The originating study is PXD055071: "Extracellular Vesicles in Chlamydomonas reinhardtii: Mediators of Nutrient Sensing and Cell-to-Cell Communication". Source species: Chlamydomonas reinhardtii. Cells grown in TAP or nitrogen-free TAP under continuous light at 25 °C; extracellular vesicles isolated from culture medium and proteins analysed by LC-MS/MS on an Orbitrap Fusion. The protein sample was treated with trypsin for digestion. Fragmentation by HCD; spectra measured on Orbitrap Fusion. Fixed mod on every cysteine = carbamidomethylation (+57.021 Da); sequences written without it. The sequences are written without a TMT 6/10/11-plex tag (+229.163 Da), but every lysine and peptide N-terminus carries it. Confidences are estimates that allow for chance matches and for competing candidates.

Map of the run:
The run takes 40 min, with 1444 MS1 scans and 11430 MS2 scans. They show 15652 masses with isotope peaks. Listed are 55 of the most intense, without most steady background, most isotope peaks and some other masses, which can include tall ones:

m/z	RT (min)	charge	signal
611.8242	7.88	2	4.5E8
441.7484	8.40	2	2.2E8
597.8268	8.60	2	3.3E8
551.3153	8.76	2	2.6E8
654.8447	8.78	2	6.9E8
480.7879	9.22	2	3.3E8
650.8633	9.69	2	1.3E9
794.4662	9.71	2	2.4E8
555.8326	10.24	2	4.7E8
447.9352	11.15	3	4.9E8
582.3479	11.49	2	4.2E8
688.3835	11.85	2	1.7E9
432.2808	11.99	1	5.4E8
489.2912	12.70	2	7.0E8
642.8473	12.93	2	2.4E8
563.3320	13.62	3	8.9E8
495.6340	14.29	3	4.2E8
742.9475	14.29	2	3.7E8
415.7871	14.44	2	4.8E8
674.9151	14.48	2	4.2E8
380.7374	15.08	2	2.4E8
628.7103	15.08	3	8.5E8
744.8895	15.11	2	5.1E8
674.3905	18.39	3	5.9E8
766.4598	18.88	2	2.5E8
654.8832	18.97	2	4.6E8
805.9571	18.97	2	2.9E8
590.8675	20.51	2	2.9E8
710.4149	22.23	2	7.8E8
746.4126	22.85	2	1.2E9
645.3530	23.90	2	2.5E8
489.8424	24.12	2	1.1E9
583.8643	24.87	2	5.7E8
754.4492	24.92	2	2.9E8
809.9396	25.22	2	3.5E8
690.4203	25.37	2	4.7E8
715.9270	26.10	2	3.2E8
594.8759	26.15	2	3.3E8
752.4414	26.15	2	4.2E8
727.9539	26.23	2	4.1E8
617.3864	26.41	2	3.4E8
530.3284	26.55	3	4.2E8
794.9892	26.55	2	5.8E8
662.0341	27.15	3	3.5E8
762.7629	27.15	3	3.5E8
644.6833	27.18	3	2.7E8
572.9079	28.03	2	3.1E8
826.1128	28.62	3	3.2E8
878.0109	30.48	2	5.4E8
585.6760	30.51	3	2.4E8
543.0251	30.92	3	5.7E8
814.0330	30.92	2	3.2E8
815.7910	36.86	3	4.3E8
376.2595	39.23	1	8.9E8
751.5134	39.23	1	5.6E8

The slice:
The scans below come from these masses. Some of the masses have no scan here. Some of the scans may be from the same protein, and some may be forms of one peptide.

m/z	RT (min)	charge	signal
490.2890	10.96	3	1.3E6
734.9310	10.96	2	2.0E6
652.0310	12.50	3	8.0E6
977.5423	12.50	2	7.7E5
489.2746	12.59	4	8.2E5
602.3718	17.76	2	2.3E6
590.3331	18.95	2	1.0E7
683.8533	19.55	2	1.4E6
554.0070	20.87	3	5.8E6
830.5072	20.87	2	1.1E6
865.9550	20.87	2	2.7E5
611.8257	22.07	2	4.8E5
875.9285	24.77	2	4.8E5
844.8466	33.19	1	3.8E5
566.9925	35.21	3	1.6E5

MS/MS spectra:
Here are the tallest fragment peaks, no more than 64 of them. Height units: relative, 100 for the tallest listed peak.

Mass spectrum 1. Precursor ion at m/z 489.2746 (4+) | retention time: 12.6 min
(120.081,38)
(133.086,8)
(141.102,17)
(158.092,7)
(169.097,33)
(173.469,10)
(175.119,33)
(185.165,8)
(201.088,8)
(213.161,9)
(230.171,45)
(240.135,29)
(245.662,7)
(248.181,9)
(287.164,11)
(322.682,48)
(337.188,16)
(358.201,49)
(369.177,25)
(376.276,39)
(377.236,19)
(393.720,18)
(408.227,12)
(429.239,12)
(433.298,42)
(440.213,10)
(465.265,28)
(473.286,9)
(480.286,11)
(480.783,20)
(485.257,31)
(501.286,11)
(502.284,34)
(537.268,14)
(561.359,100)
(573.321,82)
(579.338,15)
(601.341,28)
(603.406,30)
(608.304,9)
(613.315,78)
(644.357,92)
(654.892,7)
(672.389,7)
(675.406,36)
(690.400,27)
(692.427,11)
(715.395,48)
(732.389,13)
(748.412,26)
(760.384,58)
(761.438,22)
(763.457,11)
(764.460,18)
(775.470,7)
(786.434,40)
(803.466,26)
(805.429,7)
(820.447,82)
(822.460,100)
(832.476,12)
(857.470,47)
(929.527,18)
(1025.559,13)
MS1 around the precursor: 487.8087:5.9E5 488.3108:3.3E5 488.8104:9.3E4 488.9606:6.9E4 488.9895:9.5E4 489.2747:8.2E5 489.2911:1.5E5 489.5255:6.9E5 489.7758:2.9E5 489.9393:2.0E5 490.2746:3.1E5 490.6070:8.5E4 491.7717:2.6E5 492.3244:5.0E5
Fragment assignments:
m/z 376.276: y1+
m/z 433.298: y2+
m/z 245.662: y3++
m/z 561.359: y4+
m/z 690.400: y5+
m/z 761.438: y6+
m/z 832.476: y7+
m/z 929.527: y8+
m/z 465.265: y8++
m/z 502.284: b4+
m/z 573.321: b5+
m/z 644.357: b6+
m/z 715.395: b7+
m/z 786.434: b8+
m/z 857.470: b9+
m/z 1025.559: b11+
m/z 672.389: y5-H2O+
m/z 337.188: y5-NH3++
m/z 408.227: y7-NH3++
m/z 240.135: internal AAP
m/z 369.177: internal PAAE
m/z 440.213: internal PAAEA
m/z 537.268: internal PAPAAE
m/z 230.171: cleaved tag
Top candidate: SGGAAAAAAPAPAAEAGGK 99%
Source protein: Uncharacterized protein (CHLRE_06g273600v5, A8HVK4)

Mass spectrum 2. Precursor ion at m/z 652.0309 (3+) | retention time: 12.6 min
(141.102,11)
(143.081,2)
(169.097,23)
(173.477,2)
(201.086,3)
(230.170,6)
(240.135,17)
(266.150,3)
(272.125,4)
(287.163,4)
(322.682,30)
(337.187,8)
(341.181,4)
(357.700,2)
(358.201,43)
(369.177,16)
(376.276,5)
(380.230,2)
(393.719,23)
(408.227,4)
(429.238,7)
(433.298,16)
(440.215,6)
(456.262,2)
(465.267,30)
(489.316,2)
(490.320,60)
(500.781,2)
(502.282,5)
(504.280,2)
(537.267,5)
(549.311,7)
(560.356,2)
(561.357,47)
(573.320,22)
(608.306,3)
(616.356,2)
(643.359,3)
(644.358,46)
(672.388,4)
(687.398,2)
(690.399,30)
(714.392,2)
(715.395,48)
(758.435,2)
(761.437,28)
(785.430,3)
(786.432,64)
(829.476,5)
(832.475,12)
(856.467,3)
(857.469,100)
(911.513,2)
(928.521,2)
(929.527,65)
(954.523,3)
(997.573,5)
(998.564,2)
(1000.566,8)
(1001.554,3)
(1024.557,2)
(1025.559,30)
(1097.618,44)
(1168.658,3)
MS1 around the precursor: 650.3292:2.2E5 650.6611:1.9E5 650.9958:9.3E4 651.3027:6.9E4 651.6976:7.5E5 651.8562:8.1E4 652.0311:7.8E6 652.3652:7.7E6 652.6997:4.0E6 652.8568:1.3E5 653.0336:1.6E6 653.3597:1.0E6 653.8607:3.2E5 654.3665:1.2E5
Same neutral mass as scan 1, at another charge and at about the same time. Recurring here: that scan's y1+, y2+, y4+, y5+, y6+, y7+, y8+ and y8++.
Fragment assignments:
m/z 376.276: y1+
m/z 433.298: y2+
m/z 490.320: y3+
m/z 561.357: y4+
m/z 690.399: y5+
m/z 761.437: y6+
m/z 832.475: y7+
m/z 929.527: y8+
m/z 465.267: y8++
m/z 1000.566: y9+
m/z 500.781: y9++
m/z 1097.618: y10+
m/z 549.311: y10++
m/z 1168.658: y11+
m/z 502.282: b4+
m/z 573.320: b5+
m/z 644.358: b6+
m/z 715.395: b7+
m/z 786.432: b8+
m/z 857.469: b9+
m/z 954.523: b10+
m/z 1025.559: b11+
m/z 672.388: y5-H2O+
m/z 337.187: y5-NH3++
m/z 408.227: y7-NH3++
m/z 911.513: y8-H2O+
m/z 456.262: y8-H2O++
m/z 687.398: a7+
m/z 758.435: a8+
m/z 829.476: a9+
m/z 141.102: internal AP-CO
m/z 143.081: internal AA
m/z 169.097: internal AP
m/z 201.086: internal AE
m/z 240.135: internal AAP
m/z 266.150: internal PAP
m/z 272.125: internal AAE
m/z 369.177: internal PAAE
m/z 440.215: internal PAAEA
m/z 537.267: internal PAPAAE
m/z 230.170: cleaved tag
Top candidate: SGGAAAAAAPAPAAEAGGK 99%
Source protein: Uncharacterized protein (CHLRE_06g273600v5, A8HVK4)

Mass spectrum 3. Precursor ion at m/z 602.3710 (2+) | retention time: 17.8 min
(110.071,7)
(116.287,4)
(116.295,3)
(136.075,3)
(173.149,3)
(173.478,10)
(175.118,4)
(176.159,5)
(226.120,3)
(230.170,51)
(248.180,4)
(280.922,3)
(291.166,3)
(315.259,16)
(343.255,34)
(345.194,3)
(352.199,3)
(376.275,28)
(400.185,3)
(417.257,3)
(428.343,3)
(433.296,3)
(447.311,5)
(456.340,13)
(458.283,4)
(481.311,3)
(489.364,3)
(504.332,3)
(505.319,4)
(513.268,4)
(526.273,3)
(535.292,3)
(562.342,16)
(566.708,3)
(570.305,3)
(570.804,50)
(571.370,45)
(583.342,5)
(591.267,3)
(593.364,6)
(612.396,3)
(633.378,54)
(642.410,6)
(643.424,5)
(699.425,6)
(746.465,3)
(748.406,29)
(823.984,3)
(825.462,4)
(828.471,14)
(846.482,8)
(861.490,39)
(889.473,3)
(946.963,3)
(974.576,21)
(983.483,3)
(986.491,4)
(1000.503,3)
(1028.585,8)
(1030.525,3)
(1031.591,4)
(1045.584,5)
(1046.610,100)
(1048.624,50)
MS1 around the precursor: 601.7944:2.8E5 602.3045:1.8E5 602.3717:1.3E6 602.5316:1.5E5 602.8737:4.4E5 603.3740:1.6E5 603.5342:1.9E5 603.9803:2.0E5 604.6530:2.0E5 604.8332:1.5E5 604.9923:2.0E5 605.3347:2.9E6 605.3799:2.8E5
Fragment assignments:
m/z 376.275: y1+
m/z 505.319: y2+
m/z 562.342: y3+
m/z 633.378: y4+
m/z 748.406: y5+
m/z 861.490: y6+
m/z 343.255: b1+
m/z 456.340: b2+
m/z 571.370: b3+
m/z 642.410: b4+
m/z 699.425: b5+
m/z 828.471: b6+
m/z 315.259: a1+
m/z 428.343: a2+
m/z 593.364: parent-H2O++
m/z 230.170: cleaved tag
Top candidate: LIDAGEK 99%
Source protein: Apyrase (CHLRE_06g273500v5, A0A2K3DNI0)

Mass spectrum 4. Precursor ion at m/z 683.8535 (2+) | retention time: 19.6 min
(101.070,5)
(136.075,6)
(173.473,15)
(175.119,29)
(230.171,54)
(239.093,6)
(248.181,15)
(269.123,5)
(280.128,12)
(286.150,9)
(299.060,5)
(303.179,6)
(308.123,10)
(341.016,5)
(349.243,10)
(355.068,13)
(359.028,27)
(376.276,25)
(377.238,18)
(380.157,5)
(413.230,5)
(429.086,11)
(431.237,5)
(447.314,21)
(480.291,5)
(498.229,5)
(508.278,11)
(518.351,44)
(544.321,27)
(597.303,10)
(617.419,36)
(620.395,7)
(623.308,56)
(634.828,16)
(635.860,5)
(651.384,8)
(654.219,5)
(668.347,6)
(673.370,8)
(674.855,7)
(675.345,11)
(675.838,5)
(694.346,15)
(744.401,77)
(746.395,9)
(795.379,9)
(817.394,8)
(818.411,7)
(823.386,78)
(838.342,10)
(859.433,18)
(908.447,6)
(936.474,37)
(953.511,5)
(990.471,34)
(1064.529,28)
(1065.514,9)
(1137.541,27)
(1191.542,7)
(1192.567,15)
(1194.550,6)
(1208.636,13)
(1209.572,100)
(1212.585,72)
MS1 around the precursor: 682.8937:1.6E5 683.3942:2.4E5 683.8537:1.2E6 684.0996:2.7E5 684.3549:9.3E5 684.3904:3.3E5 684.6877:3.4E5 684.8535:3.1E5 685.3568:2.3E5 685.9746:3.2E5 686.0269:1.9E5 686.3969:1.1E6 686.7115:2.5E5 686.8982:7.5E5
Fragment assignments:
m/z 175.119: y1+
m/z 303.179: y2+
m/z 431.237: y3+
m/z 544.321: y4+
m/z 673.370: y5+
m/z 744.401: y6+
m/z 859.433: y7+
m/z 990.471: y8+
m/z 377.238: b1+
m/z 508.278: b2+
m/z 623.308: b3+
m/z 694.346: b4+
m/z 823.386: b5+
m/z 936.474: b6+
m/z 1064.529: b7+
m/z 286.150: y2-NH3+
m/z 413.230: y3-H2O+
m/z 349.243: a1+
m/z 480.291: a2+
m/z 674.855: parent-H2O++
m/z 675.345: parent-NH3++
m/z 101.070: imm. Q
m/z 230.171: cleaved tag
Top candidate: FMDAELQQR 99%
Source protein: Clathrin adaptor alpha/beta/gamma-adaptin appendage Ig-like subdomain domain-containing protein (CHLRE_12g488850v5, A0A2K3D282)

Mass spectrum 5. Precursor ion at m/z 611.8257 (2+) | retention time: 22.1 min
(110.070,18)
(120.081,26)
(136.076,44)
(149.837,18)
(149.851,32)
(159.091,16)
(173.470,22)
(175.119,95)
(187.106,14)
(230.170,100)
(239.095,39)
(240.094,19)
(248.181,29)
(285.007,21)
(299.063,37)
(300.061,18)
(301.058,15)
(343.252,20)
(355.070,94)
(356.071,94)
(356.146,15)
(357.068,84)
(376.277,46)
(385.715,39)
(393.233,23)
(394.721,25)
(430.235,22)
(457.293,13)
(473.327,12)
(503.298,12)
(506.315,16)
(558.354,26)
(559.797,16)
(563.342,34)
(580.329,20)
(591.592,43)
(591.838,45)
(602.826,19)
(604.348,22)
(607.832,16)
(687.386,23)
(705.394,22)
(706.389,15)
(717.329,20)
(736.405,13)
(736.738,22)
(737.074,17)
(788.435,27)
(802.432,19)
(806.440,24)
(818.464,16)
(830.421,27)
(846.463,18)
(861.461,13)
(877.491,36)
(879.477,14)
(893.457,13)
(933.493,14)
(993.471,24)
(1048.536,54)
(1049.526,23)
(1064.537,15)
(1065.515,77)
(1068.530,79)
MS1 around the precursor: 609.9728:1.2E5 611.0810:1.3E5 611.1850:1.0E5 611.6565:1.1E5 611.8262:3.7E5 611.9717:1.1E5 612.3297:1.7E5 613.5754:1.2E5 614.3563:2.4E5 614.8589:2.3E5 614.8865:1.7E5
Fragment assignments:
m/z 175.119: y1+
m/z 717.329: y6+
m/z 830.421: y7+
m/z 393.233: b1+
m/z 506.315: b2+
m/z 563.342: b3+
m/z 846.463: b5+
m/z 933.493: b6+
m/z 1048.536: b7+
m/z 602.826: parent-H2O++
m/z 136.076: imm. Y
m/z 159.091: imm. W
m/z 230.170: cleaved tag
Top candidate: YLGPWSDR 65%; or something else 35%
Source protein: EGF-like domain-containing protein (CHLRE_08g379800v5, A0A2K3DHY6), if the peptide is right

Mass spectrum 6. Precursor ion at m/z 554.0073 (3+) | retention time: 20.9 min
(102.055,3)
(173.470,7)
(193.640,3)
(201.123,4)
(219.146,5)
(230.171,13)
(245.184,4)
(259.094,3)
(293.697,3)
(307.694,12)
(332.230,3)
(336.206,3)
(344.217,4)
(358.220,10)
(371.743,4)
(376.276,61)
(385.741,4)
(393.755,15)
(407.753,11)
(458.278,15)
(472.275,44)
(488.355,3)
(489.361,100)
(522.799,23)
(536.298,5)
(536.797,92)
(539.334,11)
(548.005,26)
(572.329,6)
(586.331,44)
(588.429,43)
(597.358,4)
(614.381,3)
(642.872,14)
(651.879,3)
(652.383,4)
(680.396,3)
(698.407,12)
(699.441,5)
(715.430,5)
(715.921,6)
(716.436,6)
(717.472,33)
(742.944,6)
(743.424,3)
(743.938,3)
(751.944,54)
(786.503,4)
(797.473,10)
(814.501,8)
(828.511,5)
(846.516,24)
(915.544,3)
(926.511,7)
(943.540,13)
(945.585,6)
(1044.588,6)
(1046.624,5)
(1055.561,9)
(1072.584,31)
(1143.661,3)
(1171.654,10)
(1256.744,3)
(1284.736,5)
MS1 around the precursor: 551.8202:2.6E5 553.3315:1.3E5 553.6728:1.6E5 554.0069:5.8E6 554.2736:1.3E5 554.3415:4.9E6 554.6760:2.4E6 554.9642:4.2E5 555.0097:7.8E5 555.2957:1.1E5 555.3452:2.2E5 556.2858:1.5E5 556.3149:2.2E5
Fragment assignments:
m/z 376.276: y1+
m/z 489.361: y2+
m/z 245.184: y2++
m/z 588.429: y3+
m/z 717.472: y4+
m/z 846.516: y5+
m/z 945.585: y6+
m/z 1046.624: y7+
m/z 193.640: b1++
m/z 614.381: b3+
m/z 307.694: b3++
m/z 715.430: b4+
m/z 358.220: b4++
m/z 814.501: b5+
m/z 407.753: b5++
m/z 943.540: b6+
m/z 472.275: b6++
m/z 1072.584: b7+
m/z 536.797: b7++
m/z 1171.654: b8+
m/z 586.331: b8++
m/z 1284.736: b9+
m/z 642.872: b9++
m/z 828.511: y5-H2O+
m/z 597.358: b3-NH3+
m/z 698.407: b4-NH3+
m/z 797.473: b5-NH3+
m/z 926.511: b6-NH3+
m/z 1055.561: b7-NH3+
m/z 786.503: a5+
m/z 915.544: a6+
m/z 1044.588: a7+
m/z 1143.661: a8+
m/z 1256.744: a9+
m/z 548.005: parent-H2O+++
m/z 201.123: internal TV
m/z 259.094: internal EE
m/z 102.055: imm. E
m/z 230.171: cleaved tag
Top candidate: RVETVEEVLK 99%
Source protein: Uncharacterized protein (CHLRE_06g295450v5, A8IPI7)

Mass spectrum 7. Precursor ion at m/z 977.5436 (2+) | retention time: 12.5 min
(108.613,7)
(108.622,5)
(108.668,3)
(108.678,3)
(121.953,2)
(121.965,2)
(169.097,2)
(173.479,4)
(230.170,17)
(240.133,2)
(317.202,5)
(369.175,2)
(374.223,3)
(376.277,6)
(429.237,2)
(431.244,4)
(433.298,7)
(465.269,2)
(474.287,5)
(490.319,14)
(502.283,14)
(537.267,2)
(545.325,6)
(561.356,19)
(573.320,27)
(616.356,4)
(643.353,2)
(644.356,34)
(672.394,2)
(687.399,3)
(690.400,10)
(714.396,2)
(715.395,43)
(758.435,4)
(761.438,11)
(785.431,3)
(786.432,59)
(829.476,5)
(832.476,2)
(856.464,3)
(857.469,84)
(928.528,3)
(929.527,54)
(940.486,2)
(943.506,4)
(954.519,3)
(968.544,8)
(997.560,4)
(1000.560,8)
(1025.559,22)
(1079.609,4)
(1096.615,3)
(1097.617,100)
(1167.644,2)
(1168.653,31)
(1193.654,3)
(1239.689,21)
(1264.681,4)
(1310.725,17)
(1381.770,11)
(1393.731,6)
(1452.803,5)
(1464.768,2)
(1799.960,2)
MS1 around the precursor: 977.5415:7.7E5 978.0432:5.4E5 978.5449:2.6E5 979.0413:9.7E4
The same neutral mass as scan 2, at another charge and at about the same time. Recurring here: that scan's y4+, y5+, y6+, y7+, y8+, y9+, y10+ and y11+.
Fragment assignments:
m/z 376.277: y1+
m/z 433.298: y2+
m/z 490.319: y3+
m/z 561.356: y4+
m/z 690.400: y5+
m/z 761.438: y6+
m/z 832.476: y7+
m/z 929.527: y8+
m/z 1000.560: y9+
m/z 1097.617: y10+
m/z 1168.653: y11+
m/z 1239.689: y12+
m/z 1310.725: y13+
m/z 1381.770: y14+
m/z 1452.803: y15+
m/z 317.202: b1+
m/z 374.223: b2+
m/z 431.244: b3+
m/z 502.283: b4+
m/z 573.320: b5+
m/z 644.356: b6+
m/z 715.395: b7+
m/z 786.432: b8+
m/z 857.469: b9+
m/z 954.519: b10+
m/z 1025.559: b11+
m/z 1193.654: b13+
m/z 1264.681: b14+
m/z 1393.731: b15+
m/z 1464.768: b16+
m/z 672.394: y5-H2O+
m/z 1079.609: y10-H2O+
m/z 474.287: a4+
m/z 545.325: a5+
m/z 687.399: a7+
m/z 758.435: a8+
m/z 829.476: a9+
m/z 997.560: a11+
m/z 968.544: parent-H2O++
m/z 169.097: internal AP
m/z 240.133: internal AAP
m/z 369.175: internal PAAE
m/z 537.267: internal PAPAAE
m/z 230.170: cleaved tag
Top candidate: SGGAAAAAAPAPAAEAGGK 99%
Source protein: Uncharacterized protein (CHLRE_06g273600v5, A8HVK4)

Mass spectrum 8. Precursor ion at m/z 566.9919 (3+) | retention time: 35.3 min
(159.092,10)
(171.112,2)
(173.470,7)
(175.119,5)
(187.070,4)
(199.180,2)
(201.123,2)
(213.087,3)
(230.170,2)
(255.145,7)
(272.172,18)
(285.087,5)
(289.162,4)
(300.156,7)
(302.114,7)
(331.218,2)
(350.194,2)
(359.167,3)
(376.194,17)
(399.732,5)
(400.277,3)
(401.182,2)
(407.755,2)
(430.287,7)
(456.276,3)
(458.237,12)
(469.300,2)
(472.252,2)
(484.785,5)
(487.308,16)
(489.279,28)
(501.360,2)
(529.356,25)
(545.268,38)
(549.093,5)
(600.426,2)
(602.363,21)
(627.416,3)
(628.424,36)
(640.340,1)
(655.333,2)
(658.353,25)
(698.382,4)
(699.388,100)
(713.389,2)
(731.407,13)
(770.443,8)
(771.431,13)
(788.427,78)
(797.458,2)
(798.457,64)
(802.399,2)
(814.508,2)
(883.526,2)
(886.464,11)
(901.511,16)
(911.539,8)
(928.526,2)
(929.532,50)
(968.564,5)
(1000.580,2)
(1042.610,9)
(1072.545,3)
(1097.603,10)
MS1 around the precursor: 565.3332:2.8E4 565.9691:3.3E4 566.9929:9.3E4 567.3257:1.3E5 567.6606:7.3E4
Fragment assignments:
m/z 175.119: y1+
m/z 289.162: y2+
m/z 376.194: y3+
m/z 489.279: y4+
m/z 602.363: y5+
m/z 731.407: y6+
m/z 788.427: y7+
m/z 901.511: y8+
m/z 1000.580: y9+
m/z 400.277: b2+
m/z 487.308: b3+
m/z 699.388: b5+
m/z 798.457: b6+
m/z 911.539: b7+
m/z 968.564: b8+
m/z 1097.603: b9+
m/z 359.167: y3-NH3+
m/z 472.252: y4-NH3+
m/z 713.389: y6-H2O+
m/z 698.382: y13-NH3++
m/z 469.300: b3-H2O+
m/z 171.112: internal LG
m/z 187.070: internal GE
m/z 201.123: internal LS
m/z 213.087: internal PD
m/z 300.156: internal LGE
m/z 230.170: cleaved tag
Top candidate: GLSPDVLGELLSNR 99%
Source protein: Uncharacterized protein (CHLRE_17g708350v5, A8IR86)

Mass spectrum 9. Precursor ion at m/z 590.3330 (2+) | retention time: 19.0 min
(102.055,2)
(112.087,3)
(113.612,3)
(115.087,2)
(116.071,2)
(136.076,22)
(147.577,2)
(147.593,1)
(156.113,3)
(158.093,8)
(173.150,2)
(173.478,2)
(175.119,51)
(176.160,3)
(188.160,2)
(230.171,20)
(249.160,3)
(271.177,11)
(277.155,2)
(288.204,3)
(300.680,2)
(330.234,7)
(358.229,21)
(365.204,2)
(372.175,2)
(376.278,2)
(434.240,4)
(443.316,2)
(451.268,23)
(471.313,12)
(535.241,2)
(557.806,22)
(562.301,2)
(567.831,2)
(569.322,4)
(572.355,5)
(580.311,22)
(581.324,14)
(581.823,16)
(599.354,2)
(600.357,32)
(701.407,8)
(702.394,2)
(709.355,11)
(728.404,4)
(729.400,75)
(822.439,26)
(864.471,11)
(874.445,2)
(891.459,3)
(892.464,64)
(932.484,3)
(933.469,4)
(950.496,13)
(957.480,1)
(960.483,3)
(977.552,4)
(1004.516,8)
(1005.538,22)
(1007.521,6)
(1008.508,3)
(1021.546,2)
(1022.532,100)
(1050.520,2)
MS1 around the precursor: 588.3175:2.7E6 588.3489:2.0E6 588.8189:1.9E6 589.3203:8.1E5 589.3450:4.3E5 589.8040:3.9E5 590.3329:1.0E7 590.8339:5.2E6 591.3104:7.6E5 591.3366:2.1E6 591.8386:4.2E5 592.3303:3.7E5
Fragment assignments:
m/z 175.119: y1+
m/z 288.204: y2+
m/z 451.268: y3+
m/z 580.311: y4+
m/z 709.355: y5+
m/z 822.439: y6+
m/z 358.229: b1+
m/z 471.313: b2+
m/z 600.357: b3+
m/z 729.400: b4+
m/z 892.464: b5+
m/z 158.093: y1-NH3+
m/z 271.177: y2-NH3+
m/z 434.240: y3-NH3+
m/z 562.301: y4-H2O+
m/z 874.445: b5-H2O+
m/z 330.234: a1+
m/z 443.316: a2+
m/z 701.407: a4+
m/z 864.471: a5+
m/z 581.324: parent-H2O++
m/z 581.823: parent-NH3++
m/z 249.160: internal YI-CO
m/z 277.155: internal YI
m/z 372.175: internal LEE
m/z 535.241: internal LEEY
m/z 102.055: imm. E
m/z 112.087: imm. R-NH3
m/z 136.076: imm. Y
m/z 230.171: cleaved tag
Top candidate: QLEEYIR 99%
Source protein: Uncharacterized protein (CHLRE_06g295450v5, A8IPI7)

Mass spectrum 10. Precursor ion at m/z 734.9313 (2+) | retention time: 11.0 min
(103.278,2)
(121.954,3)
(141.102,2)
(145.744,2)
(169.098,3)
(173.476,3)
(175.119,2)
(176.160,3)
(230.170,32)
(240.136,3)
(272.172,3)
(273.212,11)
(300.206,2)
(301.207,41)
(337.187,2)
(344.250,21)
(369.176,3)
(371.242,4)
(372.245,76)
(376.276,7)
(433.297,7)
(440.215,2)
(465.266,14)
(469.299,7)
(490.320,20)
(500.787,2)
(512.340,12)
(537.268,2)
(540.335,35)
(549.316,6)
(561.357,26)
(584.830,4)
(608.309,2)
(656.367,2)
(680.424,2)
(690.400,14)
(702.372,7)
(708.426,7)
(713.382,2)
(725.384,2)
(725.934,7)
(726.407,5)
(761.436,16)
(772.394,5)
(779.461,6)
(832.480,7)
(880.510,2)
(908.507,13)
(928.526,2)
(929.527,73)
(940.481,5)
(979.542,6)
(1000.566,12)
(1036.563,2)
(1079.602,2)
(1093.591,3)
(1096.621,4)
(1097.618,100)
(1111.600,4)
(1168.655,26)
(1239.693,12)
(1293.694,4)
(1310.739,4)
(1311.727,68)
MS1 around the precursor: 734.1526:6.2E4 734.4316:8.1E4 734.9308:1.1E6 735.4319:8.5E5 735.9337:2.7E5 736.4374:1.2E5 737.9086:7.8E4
Compared with scan 1, this peptide measures about 485.22 Da lighter. The peaks in common include that scan's y1+, y2+, y4+, y5+, y6+, y7+, y8+ and y8++. Shifted by that mass: scan 1's b8+ to 301.207 (b1+ here), b9+ to 372.245 (b2+ here), b11+ to 540.335 (b4+ here).
Fragment assignments:
m/z 376.276: y1+
m/z 433.297: y2+
m/z 490.320: y3+
m/z 561.357: y4+
m/z 690.400: y5+
m/z 761.436: y6+
m/z 832.480: y7+
m/z 929.527: y8+
m/z 465.266: y8++
m/z 1000.566: y9+
m/z 500.787: y9++
m/z 1097.618: y10+
m/z 549.316: y10++
m/z 1168.655: y11+
m/z 584.830: y11++
m/z 301.207: b1+
m/z 372.245: b2+
m/z 469.299: b3+
m/z 540.335: b4+
m/z 708.426: b6+
m/z 779.461: b7+
m/z 908.507: b8+
m/z 979.542: b9+
m/z 1036.563: b10+
m/z 1093.591: b11+
m/z 1079.602: y10-H2O+
m/z 273.212: a1+
m/z 344.250: a2+
m/z 512.340: a4+
m/z 880.510: a8+
m/z 141.102: internal AP-CO
m/z 169.098: internal AP
m/z 240.136: internal APA
m/z 337.187: internal APAP
m/z 369.176: internal PAAE
m/z 440.215: internal PAAEA
m/z 537.268: internal PAPAAE
m/z 230.170: cleaved tag
Top candidate: AAPAPAAEAGGK 99%
Source protein: Uncharacterized protein (CHLRE_06g273600v5, A8HVK4)

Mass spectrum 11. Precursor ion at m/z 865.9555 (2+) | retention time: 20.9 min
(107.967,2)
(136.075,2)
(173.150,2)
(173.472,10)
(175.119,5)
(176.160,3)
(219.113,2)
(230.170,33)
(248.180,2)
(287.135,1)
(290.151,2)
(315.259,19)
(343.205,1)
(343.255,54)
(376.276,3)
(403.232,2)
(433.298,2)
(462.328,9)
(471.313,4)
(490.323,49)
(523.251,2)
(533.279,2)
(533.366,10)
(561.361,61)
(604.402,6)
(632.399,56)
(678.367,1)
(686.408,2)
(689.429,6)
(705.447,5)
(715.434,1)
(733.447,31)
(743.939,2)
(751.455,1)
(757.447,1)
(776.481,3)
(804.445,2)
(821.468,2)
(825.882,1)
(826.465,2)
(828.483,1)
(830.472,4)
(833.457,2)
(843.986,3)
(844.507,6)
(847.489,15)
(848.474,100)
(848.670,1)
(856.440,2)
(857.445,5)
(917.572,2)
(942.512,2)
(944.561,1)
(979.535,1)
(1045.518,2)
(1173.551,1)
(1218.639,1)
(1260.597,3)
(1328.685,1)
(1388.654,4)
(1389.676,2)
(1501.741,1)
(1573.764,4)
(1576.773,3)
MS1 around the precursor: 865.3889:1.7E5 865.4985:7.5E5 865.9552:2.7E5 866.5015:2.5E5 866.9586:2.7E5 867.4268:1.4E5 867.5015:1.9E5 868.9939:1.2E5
Fragment assignments:
m/z 175.119: y1+
m/z 403.232: y3+
m/z 1045.518: y9+
m/z 523.251: y9++
m/z 1173.551: y10+
m/z 1260.597: y11+
m/z 1388.654: y12+
m/z 343.255: b1+
m/z 471.313: b2+
m/z 686.408: b4+
m/z 757.447: b5+
m/z 828.483: b6+
m/z 942.512: b7+
m/z 1328.685: b10+
m/z 287.135: y2-NH3+
m/z 315.259: a1+
m/z 857.445: parent-NH3++
m/z 230.170: cleaved tag
Top candidate: LQSQAANWAEVER 99%
Source protein: Uncharacterized protein (CHLRE_11g474950v5, A0A2K3D896)

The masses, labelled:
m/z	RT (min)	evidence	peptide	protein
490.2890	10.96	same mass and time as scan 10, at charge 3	AAPAPAAEAGGK	Uncharacterized protein (A8HVK4)
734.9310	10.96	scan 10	AAPAPAAEAGGK	Uncharacterized protein (A8HVK4)
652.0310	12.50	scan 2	SGGAAAAAAPAPAAEAGGK	Uncharacterized protein (A8HVK4)
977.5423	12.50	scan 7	SGGAAAAAAPAPAAEAGGK	Uncharacterized protein (A8HVK4)
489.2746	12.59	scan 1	SGGAAAAAAPAPAAEAGGK	Uncharacterized protein (A8HVK4)
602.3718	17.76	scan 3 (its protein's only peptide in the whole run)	LIDAGEK	Apyrase (A0A2K3DNI0) (rests on one peptide)
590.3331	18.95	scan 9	QLEEYIR	Uncharacterized protein (A8IPI7)
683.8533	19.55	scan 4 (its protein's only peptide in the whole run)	FMDAELQQR	Clathrin adaptor alpha/beta/gamma-adaptin appendage Ig-like subdomain domain-containing protein (A0A2K3D282) (rests on one peptide)
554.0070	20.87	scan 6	RVETVEEVLK	Uncharacterized protein (A8IPI7)
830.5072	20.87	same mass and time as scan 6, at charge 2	RVETVEEVLK	Uncharacterized protein (A8IPI7)
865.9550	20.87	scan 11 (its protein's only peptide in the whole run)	LQSQAANWAEVER	Uncharacterized protein (A0A2K3D896) (rests on one peptide)
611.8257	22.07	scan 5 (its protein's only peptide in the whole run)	YLGPWSDR (uncertain)	EGF-like domain-containing protein (A0A2K3DHY6), if the peptide is right (rests on one peptide)
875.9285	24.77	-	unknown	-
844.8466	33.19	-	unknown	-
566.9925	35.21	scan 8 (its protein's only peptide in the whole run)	GLSPDVLGELLSNR	Uncharacterized protein (A8IR86) (rests on one peptide)

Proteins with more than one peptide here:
- Scans 1, 2, 7 and 10: 2 peptides of Uncharacterized protein (CHLRE_06g273600v5, A8HVK4). These scans cover residues 158-176 of its 182 residues.
- Scans 6 and 9: 2 peptides of Uncharacterized protein (CHLRE_06g295450v5, A8IPI7). These scans cover residues 234-240 and 258-267 of its 418 residues.